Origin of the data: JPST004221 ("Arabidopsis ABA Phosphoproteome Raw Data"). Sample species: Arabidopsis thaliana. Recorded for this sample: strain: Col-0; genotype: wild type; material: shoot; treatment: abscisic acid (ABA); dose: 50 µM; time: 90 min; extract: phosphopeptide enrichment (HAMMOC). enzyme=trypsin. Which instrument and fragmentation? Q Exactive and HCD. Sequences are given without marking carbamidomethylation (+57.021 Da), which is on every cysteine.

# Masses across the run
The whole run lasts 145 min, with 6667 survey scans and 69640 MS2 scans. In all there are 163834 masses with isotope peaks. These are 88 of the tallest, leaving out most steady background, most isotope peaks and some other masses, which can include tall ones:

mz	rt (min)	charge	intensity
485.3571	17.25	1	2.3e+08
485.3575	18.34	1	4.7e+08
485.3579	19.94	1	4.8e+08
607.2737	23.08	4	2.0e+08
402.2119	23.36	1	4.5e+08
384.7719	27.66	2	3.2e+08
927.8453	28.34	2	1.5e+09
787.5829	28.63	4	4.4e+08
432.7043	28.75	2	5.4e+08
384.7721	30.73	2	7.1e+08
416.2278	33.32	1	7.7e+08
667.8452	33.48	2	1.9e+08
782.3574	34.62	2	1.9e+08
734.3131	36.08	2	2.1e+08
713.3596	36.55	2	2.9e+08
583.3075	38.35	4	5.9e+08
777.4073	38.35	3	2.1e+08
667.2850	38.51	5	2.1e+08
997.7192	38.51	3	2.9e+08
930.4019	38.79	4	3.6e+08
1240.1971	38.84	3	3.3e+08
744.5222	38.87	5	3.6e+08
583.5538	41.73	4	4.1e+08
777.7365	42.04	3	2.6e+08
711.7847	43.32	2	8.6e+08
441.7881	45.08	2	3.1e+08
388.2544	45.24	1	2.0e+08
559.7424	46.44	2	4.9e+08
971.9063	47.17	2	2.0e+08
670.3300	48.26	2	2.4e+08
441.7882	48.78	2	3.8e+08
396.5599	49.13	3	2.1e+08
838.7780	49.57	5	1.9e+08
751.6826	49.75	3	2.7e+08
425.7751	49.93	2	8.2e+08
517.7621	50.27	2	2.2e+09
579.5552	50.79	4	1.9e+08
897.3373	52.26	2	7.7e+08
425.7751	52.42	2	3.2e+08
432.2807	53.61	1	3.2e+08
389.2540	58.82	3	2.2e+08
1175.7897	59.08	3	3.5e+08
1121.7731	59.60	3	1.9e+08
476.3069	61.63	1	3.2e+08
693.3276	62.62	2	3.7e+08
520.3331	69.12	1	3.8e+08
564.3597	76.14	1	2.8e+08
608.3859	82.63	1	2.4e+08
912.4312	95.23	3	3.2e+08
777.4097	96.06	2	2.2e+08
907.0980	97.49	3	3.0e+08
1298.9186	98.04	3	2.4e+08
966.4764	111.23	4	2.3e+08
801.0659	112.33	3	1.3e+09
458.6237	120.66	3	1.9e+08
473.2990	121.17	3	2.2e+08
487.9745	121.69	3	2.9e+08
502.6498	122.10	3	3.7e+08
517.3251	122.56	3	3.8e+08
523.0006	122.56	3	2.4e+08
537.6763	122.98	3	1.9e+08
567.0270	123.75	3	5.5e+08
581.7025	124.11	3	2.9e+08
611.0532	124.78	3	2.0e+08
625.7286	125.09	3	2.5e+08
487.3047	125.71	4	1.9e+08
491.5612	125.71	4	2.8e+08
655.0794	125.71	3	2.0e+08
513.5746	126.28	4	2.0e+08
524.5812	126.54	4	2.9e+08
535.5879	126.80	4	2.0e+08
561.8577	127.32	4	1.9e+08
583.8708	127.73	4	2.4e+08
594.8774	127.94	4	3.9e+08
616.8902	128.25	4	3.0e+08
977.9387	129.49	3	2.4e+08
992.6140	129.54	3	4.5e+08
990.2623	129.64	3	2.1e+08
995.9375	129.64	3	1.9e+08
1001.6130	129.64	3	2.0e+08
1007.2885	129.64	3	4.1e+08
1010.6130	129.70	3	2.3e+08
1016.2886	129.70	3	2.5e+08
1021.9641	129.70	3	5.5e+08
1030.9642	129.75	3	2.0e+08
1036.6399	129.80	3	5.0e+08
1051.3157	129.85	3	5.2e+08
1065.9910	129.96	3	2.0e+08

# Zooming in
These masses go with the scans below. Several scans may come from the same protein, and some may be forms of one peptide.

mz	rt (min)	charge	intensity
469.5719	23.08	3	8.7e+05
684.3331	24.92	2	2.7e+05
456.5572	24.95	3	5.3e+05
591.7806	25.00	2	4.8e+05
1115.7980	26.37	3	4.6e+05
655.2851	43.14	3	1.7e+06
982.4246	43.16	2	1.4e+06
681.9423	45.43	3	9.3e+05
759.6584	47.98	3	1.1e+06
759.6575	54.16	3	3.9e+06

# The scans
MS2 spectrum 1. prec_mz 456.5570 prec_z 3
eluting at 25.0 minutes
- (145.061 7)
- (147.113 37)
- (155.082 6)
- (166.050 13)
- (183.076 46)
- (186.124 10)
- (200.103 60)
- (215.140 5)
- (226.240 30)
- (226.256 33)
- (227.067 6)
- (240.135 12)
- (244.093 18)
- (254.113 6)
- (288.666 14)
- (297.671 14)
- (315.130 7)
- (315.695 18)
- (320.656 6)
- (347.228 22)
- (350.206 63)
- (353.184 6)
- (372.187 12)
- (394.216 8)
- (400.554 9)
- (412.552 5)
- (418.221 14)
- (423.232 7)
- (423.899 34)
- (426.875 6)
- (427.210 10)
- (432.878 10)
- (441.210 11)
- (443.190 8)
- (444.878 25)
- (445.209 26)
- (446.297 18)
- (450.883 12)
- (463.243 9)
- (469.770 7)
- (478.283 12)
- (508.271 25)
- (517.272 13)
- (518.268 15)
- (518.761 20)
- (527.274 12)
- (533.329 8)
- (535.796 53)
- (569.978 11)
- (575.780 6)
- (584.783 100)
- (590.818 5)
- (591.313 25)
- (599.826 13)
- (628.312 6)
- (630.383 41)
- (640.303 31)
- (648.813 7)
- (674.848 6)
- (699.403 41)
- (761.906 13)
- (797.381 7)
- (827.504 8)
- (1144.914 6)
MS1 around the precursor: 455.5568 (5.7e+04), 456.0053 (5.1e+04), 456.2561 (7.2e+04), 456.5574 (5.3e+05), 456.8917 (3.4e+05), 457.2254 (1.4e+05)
Top candidate: AQDQKS[Phospho]PSVSIK (prob. 99%)
Protein: hypothetical protein (At2g25190, A0A178VT25)
What each peak is:
- 584.783: y10²⁺
- 350.206: y7-H3PO4²⁺
- 200.103: b2
- 535.796: y10-H3PO4²⁺
- 183.076: b2-NH3
- 630.383: y6
- 699.403: y7-H3PO4
- 147.113: y1
- 423.899: p-H3PO4³⁺
- 640.303: b6-H3PO4
- 347.228: y3
- 518.761: y9-NH3²⁺
- 446.297: y4
- 315.695: y6²⁺
- 244.093: int QD
- 518.268: y9-H2O²⁺
- 599.826: y11-H3PO4²⁺
- 527.274: y9²⁺
- 450.883: p-NH3³⁺
- 478.283: y9-H3PO4²⁺
- 372.187: int DQK
- 432.878: y11³⁺
- 463.243: y8²⁺
- 533.329: y5
- 827.504: y8-H3PO4
- 443.190: b4
- 797.381: y7
- 315.130: b3
- 648.813: y11²⁺
- 575.780: y10-H2O²⁺
- 320.656: b6-H3PO4²⁺
- 215.140: y4-NH3²⁺

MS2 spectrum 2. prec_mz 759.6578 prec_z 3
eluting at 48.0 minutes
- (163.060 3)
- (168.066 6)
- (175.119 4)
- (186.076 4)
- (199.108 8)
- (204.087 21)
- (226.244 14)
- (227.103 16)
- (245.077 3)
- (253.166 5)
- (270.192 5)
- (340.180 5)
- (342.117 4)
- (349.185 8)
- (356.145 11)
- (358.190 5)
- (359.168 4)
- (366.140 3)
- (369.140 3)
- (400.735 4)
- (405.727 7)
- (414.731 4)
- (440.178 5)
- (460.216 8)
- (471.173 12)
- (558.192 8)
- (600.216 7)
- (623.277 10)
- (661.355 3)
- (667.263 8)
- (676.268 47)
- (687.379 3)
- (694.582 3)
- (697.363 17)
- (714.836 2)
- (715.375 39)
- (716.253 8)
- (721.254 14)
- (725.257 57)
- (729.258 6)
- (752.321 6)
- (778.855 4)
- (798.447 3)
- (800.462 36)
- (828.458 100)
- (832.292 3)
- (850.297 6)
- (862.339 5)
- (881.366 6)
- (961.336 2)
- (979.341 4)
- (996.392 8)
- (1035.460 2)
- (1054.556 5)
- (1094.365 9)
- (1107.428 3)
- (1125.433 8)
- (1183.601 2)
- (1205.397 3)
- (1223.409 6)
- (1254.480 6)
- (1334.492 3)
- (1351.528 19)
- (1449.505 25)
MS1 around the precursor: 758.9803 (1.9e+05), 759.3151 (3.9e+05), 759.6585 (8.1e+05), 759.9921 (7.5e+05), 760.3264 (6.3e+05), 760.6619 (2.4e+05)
Top candidate: LRPSSSSIPEEDEEYTDS[Phospho]R (prob. 98%)
Protein: Protein CROWDED NUCLEI 2 (CRWN2, Q9SAF6)
What each peak is:
- 828.458: b8
- 725.257: y11²⁺
- 676.268: y11-H3PO4²⁺
- 715.375: b7
- 800.462: a8
- 1449.505: y11
- 1351.528: y11-H3PO4
- 697.363: b7-H2O
- 227.103: int PE
- 721.254: y5
- 471.173: int PEED
- 356.145: int PEE
- 623.277: y5-H3PO4
- 1094.365: y8
- 349.185: b7-H2O²⁺
- 716.253: y11-H2O²⁺
- 996.392: y8-H3PO4
- 460.216: y4-H3PO4
- 1125.433: y9-H3PO4
- 199.108: int PE-CO
- 558.192: y4
- 405.727: b8-H2O²⁺
- 600.216: int PEEDE
- 1223.409: y9
- 850.297: y6
- 881.366: y7-H3PO4
- 1254.480: y10-H3PO4
- 729.258: int PEEDEE
- 752.321: y6-H3PO4
- 270.192: b2
- 1054.556: b10
- 253.166: b2-NH3
- 358.190: b7²⁺
- 414.731: b8²⁺
- 342.117: y2
- 359.168: y3-H3PO4
- 979.341: y7
- 175.119: y1
- 778.855: b14²⁺
- 687.379: a7
- 1205.397: y9-H2O
- 832.292: y6-H2O
- 245.077: int ED
- 1183.601: b11
- 961.336: y7-H2O

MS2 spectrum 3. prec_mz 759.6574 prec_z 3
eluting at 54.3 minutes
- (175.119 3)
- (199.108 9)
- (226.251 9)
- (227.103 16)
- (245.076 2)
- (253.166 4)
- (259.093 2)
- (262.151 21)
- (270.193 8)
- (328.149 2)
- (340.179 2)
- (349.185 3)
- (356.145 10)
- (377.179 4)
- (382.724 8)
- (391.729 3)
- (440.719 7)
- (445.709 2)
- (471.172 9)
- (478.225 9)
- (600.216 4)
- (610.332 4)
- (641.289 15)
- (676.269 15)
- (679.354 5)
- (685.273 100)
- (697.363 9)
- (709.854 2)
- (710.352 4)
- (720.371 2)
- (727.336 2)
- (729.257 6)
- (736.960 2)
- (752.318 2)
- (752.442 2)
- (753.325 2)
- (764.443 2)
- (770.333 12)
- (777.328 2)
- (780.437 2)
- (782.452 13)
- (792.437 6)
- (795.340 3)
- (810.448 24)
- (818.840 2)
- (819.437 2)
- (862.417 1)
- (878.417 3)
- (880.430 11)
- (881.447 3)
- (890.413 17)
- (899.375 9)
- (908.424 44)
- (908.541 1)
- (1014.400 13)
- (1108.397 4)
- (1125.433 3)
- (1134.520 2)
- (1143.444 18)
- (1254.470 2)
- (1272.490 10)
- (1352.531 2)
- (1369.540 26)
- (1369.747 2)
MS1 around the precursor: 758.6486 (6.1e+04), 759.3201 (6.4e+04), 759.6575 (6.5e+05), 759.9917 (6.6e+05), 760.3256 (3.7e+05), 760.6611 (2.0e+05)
Top candidate: LRPS[Phospho]SSSIPEEDEEYTDSR (prob. 40%); or LRPSS[Phospho]SSIPEEDEEYTDSR (prob. 35%); or LRPSSS[Phospho]SIPEEDEEYTDSR (prob. 20%)
These differ only in where the modification sits.
Protein: Protein CROWDED NUCLEI 2 (CRWN2, Q9SAF6)
What each peak is for the leading candidate:
- 685.273: y11²⁺
- 908.424: b8
- 1369.540: y11
- 810.448: b8-H3PO4
- 262.151: y2
- 1143.444: y9
- 890.413: b8-H2O
- 227.103: int PE
- 641.289: y5
- 676.269: y11-H2O²⁺
- 1014.400: y8
- 770.333: y6
- 880.430: a8
- 356.145: int PEE
- 1272.490: y10
- 199.108: int PE-CO
- 471.172: int PEED
- 697.363: b7-H3PO4
- 899.375: y7
- 478.225: y4
- 270.193: b2
- 729.257: int PEEDEE
- 253.166: b2-NH3
- 600.216: int PEEDE
- 610.332: b6-H3PO4
- 377.179: y3
- 349.185: b7-H3PO4²⁺
- 795.340: b7
- 1125.433: y9-H2O
- 175.119: y1
- 777.328: b7-H2O
- 1134.520: b10
- 245.076: int ED
- 259.093: int EE
- 1254.470: y10-H2O
- 818.840: b14²⁺
- 445.709: b8-H2O²⁺
- 752.318: y6-H2O

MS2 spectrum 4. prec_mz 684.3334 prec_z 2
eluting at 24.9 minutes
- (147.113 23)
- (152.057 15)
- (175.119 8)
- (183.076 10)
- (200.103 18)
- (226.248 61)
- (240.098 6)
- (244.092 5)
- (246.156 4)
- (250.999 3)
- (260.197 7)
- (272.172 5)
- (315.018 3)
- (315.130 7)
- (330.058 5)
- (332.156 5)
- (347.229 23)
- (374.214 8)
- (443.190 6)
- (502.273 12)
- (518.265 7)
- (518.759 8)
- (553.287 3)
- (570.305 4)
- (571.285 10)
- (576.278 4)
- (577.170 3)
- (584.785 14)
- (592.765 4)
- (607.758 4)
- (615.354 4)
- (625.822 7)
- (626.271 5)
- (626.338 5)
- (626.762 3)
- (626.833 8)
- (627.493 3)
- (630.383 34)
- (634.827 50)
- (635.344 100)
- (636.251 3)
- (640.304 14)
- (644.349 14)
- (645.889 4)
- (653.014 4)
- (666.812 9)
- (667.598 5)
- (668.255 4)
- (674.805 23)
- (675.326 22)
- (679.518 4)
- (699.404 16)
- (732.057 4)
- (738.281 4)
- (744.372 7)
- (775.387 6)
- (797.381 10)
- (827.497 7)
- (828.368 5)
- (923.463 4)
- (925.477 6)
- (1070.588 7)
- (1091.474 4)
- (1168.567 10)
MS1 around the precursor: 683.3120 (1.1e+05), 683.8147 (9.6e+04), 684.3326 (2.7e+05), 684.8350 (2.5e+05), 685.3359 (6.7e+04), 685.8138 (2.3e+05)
The same neutral mass as scan 1, at another charge and at about the same time. Shared peaks include that scan's b2, b3, b4, y1, y3, y6, y7 and y10²⁺.
Top candidate: AQDQKS[Phospho]PSVSIK (prob. 99%)
Protein: hypothetical protein (At2g25190, A0A178VT25)
What each peak is:
- 635.344: p-H3PO4²⁺
- 630.383: y6
- 347.229: y3
- 147.113: y1
- 675.326: p-H2O²⁺
- 200.103: b2
- 699.404: y7-H3PO4
- 640.304: b6-H3PO4
- 584.785: y10²⁺
- 183.076: b2-NH3
- 797.381: y7
- 571.285: b5
- 1168.567: y10
- 518.759: y9-NH3²⁺
- 315.130: b3
- 1070.588: y10-H3PO4
- 518.265: y9-H2O²⁺
- 827.497: y8-H3PO4
- 260.197: y2
- 443.190: b4
- 925.477: y8
- 244.092: int QD
- 923.463: b9-H3PO4
- 738.281: b6
- 576.278: y10-NH3²⁺

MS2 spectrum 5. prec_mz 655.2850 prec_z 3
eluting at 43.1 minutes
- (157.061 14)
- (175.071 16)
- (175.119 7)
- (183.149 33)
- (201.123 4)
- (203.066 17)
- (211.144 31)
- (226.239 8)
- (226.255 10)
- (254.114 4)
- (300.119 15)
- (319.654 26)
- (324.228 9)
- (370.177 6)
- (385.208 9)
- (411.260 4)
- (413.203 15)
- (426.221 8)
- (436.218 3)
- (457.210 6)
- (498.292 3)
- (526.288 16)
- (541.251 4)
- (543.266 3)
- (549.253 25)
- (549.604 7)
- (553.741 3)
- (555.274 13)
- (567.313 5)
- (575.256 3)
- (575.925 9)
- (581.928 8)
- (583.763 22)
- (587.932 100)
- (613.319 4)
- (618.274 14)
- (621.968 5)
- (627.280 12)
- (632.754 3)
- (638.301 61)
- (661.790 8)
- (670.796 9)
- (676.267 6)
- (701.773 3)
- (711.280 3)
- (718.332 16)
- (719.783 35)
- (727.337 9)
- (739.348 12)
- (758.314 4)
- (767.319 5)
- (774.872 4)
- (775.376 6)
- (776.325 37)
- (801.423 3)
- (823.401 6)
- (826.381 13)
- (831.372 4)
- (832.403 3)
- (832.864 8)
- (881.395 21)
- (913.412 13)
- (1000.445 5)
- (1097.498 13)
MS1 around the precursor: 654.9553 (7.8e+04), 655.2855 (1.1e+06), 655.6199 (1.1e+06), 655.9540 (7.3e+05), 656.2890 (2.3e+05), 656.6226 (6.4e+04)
Top candidate: SDPLLSSS[Phospho]PSSSTPDNHR (prob. 99%)
Protein: hypothetical protein (At2g25190, A0A178VT25)
What each peak is:
- 587.932: y16³⁺
- 638.301: y5
- 776.325: y14²⁺
- 719.783: y13²⁺
- 183.149: int PL-CO
- 211.144: int PL
- 319.654: y5²⁺
- 549.253: y10²⁺
- 583.763: y11-H3PO4²⁺
- 881.395: y16²⁺
- 203.066: b2
- 175.071: a2
- 526.288: b5
- 300.119: b3
- 413.203: b4
- 1097.498: y10
- 826.381: y7
- 913.412: y8
- 739.348: y6
- 627.280: y12-H3PO4²⁺
- 385.208: a4
- 727.337: y14-H3PO4²⁺
- 324.228: int PLL
- 670.796: y13-H3PO4²⁺
- 832.864: y15²⁺
- 426.221: y3
- 175.119: y1
- 457.210: y8²⁺
- 370.177: y6²⁺
- 676.267: y12²⁺
- 1000.445: y9
- 767.319: y14-H2O²⁺
- 411.260: int PLLS
- 201.123: int LS
- 613.319: b6
- 541.251: y4
- 832.403: y16-H3PO4²⁺
- 632.754: y11²⁺
- 498.292: a5

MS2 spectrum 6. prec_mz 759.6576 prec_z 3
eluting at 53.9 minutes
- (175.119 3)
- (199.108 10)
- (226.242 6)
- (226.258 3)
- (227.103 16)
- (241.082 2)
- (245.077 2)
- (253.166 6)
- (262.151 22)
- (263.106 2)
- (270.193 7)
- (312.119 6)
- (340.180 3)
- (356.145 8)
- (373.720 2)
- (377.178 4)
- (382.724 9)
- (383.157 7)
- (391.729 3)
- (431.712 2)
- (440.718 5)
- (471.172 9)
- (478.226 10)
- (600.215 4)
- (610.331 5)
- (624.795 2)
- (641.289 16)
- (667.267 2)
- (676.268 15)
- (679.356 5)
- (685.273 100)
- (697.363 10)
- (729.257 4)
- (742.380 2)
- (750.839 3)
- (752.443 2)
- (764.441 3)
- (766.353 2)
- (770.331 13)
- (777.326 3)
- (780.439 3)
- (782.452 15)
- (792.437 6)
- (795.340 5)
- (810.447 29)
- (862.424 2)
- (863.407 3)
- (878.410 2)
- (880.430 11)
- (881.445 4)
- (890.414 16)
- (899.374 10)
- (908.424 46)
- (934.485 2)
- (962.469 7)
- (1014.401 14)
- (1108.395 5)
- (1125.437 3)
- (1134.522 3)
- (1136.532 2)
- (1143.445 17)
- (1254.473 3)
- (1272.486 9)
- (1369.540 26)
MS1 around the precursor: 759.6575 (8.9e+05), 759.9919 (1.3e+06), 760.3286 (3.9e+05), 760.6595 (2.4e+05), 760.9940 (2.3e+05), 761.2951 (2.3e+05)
Top candidate: LRPS[Phospho]SSSIPEEDEEYTDSR (prob. 40%); or LRPSS[Phospho]SSIPEEDEEYTDSR (prob. 40%); or LRPSSS[Phospho]SIPEEDEEYTDSR (prob. 15%)
These differ only in where the modification sits.
Protein: Protein CROWDED NUCLEI 2 (CRWN2, Q9SAF6)
What each peak is for the leading candidate:
- 685.273: y11²⁺
- 908.424: b8
- 810.447: b8-H3PO4
- 1369.540: y11
- 262.151: y2
- 1143.445: y9
- 641.289: y5
- 227.103: int PE
- 890.414: b8-H2O
- 676.268: y11-H2O²⁺
- 1014.401: y8
- 770.331: y6
- 880.430: a8
- 697.363: b7-H3PO4
- 199.108: int PE-CO
- 478.226: y4
- 899.374: y7
- 471.172: int PEED
- 1272.486: y10
- 356.145: int PEE
- 270.193: b2
- 253.166: b2-NH3
- 795.340: b7
- 610.331: b6-H3PO4
- 600.215: int PEEDE
- 377.178: y3
- 729.257: int PEEDEE
- 777.326: b7-H2O
- 1125.437: y9-H2O
- 1134.522: b10
- 1254.473: y10-H2O
- 175.119: y1
- 245.077: int ED

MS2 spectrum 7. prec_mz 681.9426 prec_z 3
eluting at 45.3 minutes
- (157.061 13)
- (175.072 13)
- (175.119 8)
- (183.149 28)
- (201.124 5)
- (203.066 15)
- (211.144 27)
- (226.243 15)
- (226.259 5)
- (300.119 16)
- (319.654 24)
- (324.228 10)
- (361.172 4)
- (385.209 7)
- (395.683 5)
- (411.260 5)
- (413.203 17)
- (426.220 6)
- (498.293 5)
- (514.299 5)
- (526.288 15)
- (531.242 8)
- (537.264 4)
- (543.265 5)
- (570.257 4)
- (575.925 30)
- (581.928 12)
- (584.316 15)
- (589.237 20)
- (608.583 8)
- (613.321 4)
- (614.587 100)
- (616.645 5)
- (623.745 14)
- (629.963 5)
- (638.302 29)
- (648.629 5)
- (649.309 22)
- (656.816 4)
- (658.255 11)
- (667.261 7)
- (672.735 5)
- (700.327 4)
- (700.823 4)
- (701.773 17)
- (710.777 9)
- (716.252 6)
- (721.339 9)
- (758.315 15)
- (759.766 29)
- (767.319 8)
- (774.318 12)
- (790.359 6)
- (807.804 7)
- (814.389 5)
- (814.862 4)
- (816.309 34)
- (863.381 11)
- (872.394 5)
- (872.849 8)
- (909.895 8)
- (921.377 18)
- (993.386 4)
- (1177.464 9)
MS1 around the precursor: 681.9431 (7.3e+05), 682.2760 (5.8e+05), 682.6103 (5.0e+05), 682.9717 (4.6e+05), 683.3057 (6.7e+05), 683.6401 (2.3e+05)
Against scan 5, the neutral mass is about 79.97 Da heavier. Shared peaks include scan 5's b3, b4, b5, b6, y1, y3, y5 and y5²⁺. Moved by the same mass, divided by the ion's charge: that scan's y8 to 993.386, y10 to 1177.464, y10²⁺ to 589.237, y11²⁺ to 672.735, y12²⁺ to 716.252.
Top candidate: SDPLLSSS[Phospho]PSSST[Phospho]PDNHR (prob. 95%)
Protein: hypothetical protein (At2g25190, A0A178VT25)
What each peak is:
- 614.587: y16³⁺
- 816.309: y14²⁺
- 638.302: y5
- 759.766: y13²⁺
- 183.149: int PL-CO
- 211.144: int PL
- 319.654: y5²⁺
- 589.237: y10²⁺
- 921.377: y16²⁺
- 413.203: b4
- 300.119: b3
- 526.288: b5
- 203.066: b2
- 623.745: y11-H3PO4²⁺
- 175.072: a2
- 324.228: int PLL
- 710.777: y13-H3PO4²⁺
- 721.339: y6-H3PO4
- 1177.464: y10
- 175.119: y1
- 872.849: y15²⁺
- 767.319: y14-H3PO4²⁺
- 385.209: a4
- 667.261: y12-H3PO4²⁺
- 807.804: y14-NH3²⁺
- 426.220: y3
- 716.252: y12²⁺
- 672.735: y11²⁺
- 872.394: y16-H3PO4²⁺
- 411.260: int PLLS
- 201.124: int LS
- 498.293: a5
- 613.321: b6
- 361.172: y6-H3PO4²⁺
- 993.386: y8

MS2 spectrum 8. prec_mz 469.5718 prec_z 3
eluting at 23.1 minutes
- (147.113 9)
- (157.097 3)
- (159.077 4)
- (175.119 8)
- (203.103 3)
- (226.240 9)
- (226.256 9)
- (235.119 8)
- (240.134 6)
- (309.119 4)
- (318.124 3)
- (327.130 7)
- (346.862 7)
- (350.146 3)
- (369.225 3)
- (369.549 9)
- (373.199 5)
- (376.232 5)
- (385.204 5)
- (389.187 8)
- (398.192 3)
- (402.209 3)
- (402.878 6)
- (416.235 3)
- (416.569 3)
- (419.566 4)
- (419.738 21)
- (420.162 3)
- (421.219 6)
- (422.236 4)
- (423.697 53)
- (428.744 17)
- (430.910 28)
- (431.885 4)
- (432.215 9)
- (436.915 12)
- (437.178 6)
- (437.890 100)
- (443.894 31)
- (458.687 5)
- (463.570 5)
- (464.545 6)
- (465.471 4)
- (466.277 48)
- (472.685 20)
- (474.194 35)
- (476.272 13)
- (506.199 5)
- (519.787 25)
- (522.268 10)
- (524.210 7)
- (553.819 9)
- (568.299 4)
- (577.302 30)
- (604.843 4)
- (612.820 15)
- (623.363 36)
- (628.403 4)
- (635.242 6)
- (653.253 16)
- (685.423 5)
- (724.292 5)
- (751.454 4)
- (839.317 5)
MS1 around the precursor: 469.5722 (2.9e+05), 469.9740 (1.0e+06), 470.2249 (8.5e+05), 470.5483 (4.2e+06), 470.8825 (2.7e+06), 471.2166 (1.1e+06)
Top candidate: TTSKS[Phospho]HGPLTAVK (prob. 50%); or TTS[Phospho]KSHGPLTAVK (prob. 35%)
These differ only in where the modification sits.
Protein: Protein STRUBBELIG-RECEPTOR FAMILY 1 (SRF1, Q06BH3)
What each peak is for the leading candidate:
- 436.915: p-H3PO4³⁺
- 147.113: y1
- 553.819: y11-H3PO4²⁺
- 685.423: y7
- 463.570: p-H2O³⁺
- 373.199: y10³⁺
- 628.403: y6
- 402.209: y11³⁺
- 203.103: b2

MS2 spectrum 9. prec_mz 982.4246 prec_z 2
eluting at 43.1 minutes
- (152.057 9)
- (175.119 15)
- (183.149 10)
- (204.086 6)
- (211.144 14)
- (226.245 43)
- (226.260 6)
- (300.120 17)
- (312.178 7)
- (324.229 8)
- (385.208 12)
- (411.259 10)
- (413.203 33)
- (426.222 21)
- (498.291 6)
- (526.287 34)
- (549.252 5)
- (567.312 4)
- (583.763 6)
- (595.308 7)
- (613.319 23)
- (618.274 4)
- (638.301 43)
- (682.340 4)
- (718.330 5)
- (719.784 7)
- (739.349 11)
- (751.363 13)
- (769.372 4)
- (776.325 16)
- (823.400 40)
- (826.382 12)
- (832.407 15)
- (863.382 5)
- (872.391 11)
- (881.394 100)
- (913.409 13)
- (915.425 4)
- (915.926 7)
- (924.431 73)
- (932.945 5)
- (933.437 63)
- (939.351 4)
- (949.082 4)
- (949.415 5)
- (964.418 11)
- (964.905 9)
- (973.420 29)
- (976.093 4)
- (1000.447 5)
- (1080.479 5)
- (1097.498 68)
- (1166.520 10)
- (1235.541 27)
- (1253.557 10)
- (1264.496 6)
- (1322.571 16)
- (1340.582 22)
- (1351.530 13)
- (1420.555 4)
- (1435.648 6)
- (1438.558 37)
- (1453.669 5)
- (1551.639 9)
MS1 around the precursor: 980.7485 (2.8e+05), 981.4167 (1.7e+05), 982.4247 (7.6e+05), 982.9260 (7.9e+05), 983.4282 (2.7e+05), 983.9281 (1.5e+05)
The same neutral mass as scan 5, at another charge and at about the same time. Recurring here: that scan's y7, y8, y9, y10, y10²⁺, y13²⁺, y14²⁺ and y16²⁺.
Top candidate: SDPLLSSS[Phospho]PSSSTPDNHR (prob. 99%)
Protein: hypothetical protein (At2g25190, A0A178VT25)
What each peak is:
- 881.394: y16²⁺
- 1097.498: y10
- 933.437: p-H3PO4²⁺
- 638.301: y5
- 1438.558: y13
- 526.287: b5
- 413.203: b4
- 973.420: p-H2O²⁺
- 613.319: b6
- 1340.582: y13-H3PO4
- 426.222: y3
- 300.120: b3
- 776.325: y14²⁺
- 175.119: y1
- 832.407: y16-H3PO4²⁺
- 211.144: int PL
- 913.409: y8
- 1351.530: y12
- 826.382: y7
- 385.208: a4
- 739.349: y6
- 872.391: y16-H2O²⁺
- 1253.557: y12-H3PO4
- 183.149: int PL-CO
- 1166.520: y11-H3PO4
- 411.259: int PLLS
- 1551.639: y14
- 324.229: int PLL
- 595.308: b6-H2O
- 312.178: y2
- 719.784: y13²⁺
- 498.291: a5
- 1264.496: y11
- 583.763: y11-H3PO4²⁺
- 1080.479: y10-NH3
- 1000.447: y9
- 1453.669: y14-H3PO4
- 549.252: y10²⁺
- 682.340: b7-H2O
- 769.372: b8-H3PO4
- 1420.555: y13-H2O

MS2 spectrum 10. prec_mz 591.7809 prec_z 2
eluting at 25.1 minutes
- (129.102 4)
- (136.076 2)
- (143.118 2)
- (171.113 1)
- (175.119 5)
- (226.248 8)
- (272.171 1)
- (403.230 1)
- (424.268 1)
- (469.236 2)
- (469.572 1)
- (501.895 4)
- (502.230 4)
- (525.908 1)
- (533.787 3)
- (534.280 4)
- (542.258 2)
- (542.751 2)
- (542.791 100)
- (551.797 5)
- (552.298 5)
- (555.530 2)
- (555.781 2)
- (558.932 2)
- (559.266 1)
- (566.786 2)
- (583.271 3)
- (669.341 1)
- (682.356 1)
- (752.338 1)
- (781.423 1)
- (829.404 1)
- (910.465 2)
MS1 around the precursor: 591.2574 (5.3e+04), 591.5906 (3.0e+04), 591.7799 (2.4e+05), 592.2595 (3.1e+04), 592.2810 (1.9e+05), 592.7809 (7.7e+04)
Top candidate: RVVS[Phospho]EEVER (prob. 90%)
Protein: Calmodulin-binding protein 60 C (CBP60C, C0SV51) (or a close relative)
What each peak is:
- 542.791: p-H3PO4²⁺
- 175.119: y1
- 583.271: p-NH3²⁺
- 910.465: b8-H3PO4
- 403.230: y3
- 781.423: b7-H3PO4
- 424.268: b4-H3PO4
- 829.404: y7-H3PO4
- 682.356: b6-H3PO4

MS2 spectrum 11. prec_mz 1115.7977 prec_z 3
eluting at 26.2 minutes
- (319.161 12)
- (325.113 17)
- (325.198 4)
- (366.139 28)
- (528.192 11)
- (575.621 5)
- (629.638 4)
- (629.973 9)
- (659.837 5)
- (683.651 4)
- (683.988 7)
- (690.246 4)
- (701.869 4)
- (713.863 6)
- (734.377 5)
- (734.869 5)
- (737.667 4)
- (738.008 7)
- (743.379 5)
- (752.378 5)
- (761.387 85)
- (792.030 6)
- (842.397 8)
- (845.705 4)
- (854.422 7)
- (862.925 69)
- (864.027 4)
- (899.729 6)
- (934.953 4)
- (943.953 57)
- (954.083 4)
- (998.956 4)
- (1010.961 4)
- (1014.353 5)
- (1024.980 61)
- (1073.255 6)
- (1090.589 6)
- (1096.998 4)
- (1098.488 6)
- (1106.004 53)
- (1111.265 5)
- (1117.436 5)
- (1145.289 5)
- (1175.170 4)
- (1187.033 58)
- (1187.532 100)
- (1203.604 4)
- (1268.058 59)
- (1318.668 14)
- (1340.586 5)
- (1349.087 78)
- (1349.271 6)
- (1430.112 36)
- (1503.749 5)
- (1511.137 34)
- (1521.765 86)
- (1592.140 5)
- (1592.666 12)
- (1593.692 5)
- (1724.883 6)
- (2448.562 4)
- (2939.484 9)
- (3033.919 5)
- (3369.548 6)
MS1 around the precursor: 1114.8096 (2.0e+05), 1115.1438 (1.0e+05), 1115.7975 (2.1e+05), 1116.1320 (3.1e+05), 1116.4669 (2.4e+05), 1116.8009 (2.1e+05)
Top candidate: no confident match

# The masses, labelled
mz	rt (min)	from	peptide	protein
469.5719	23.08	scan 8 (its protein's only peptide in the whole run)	TTSKS[Phospho]HGPLTAVK (site uncertain)	SRF1 (rests on one peptide)
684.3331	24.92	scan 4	AQDQKS[Phospho]PSVSIK	hypothetical protein (A0A178VT25)
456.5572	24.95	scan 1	AQDQKS[Phospho]PSVSIK	hypothetical protein (A0A178VT25)
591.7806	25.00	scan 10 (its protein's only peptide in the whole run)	RVVS[Phospho]EEVER	CBP60C (or a close relative) (rests on one peptide)
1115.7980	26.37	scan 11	not assigned	-
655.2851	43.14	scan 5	SDPLLSSS[Phospho]PSSSTPDNHR	hypothetical protein (A0A178VT25)
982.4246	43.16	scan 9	SDPLLSSS[Phospho]PSSSTPDNHR	hypothetical protein (A0A178VT25)
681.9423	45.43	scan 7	SDPLLSSS[Phospho]PSSST[Phospho]PDNHR	hypothetical protein (A0A178VT25)
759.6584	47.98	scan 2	LRPSSSSIPEEDEEYTDS[Phospho]R	CRWN2
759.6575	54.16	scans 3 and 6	LRPS[Phospho]SSSIPEEDEEYTDSR (site uncertain)	CRWN2

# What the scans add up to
- Scans 1, 4, 5, 7 and 9: 2 peptides of hypothetical protein (At2g25190, A0A178VT25). These scans cover residues 181-198 and 228-239 of its 240 residues.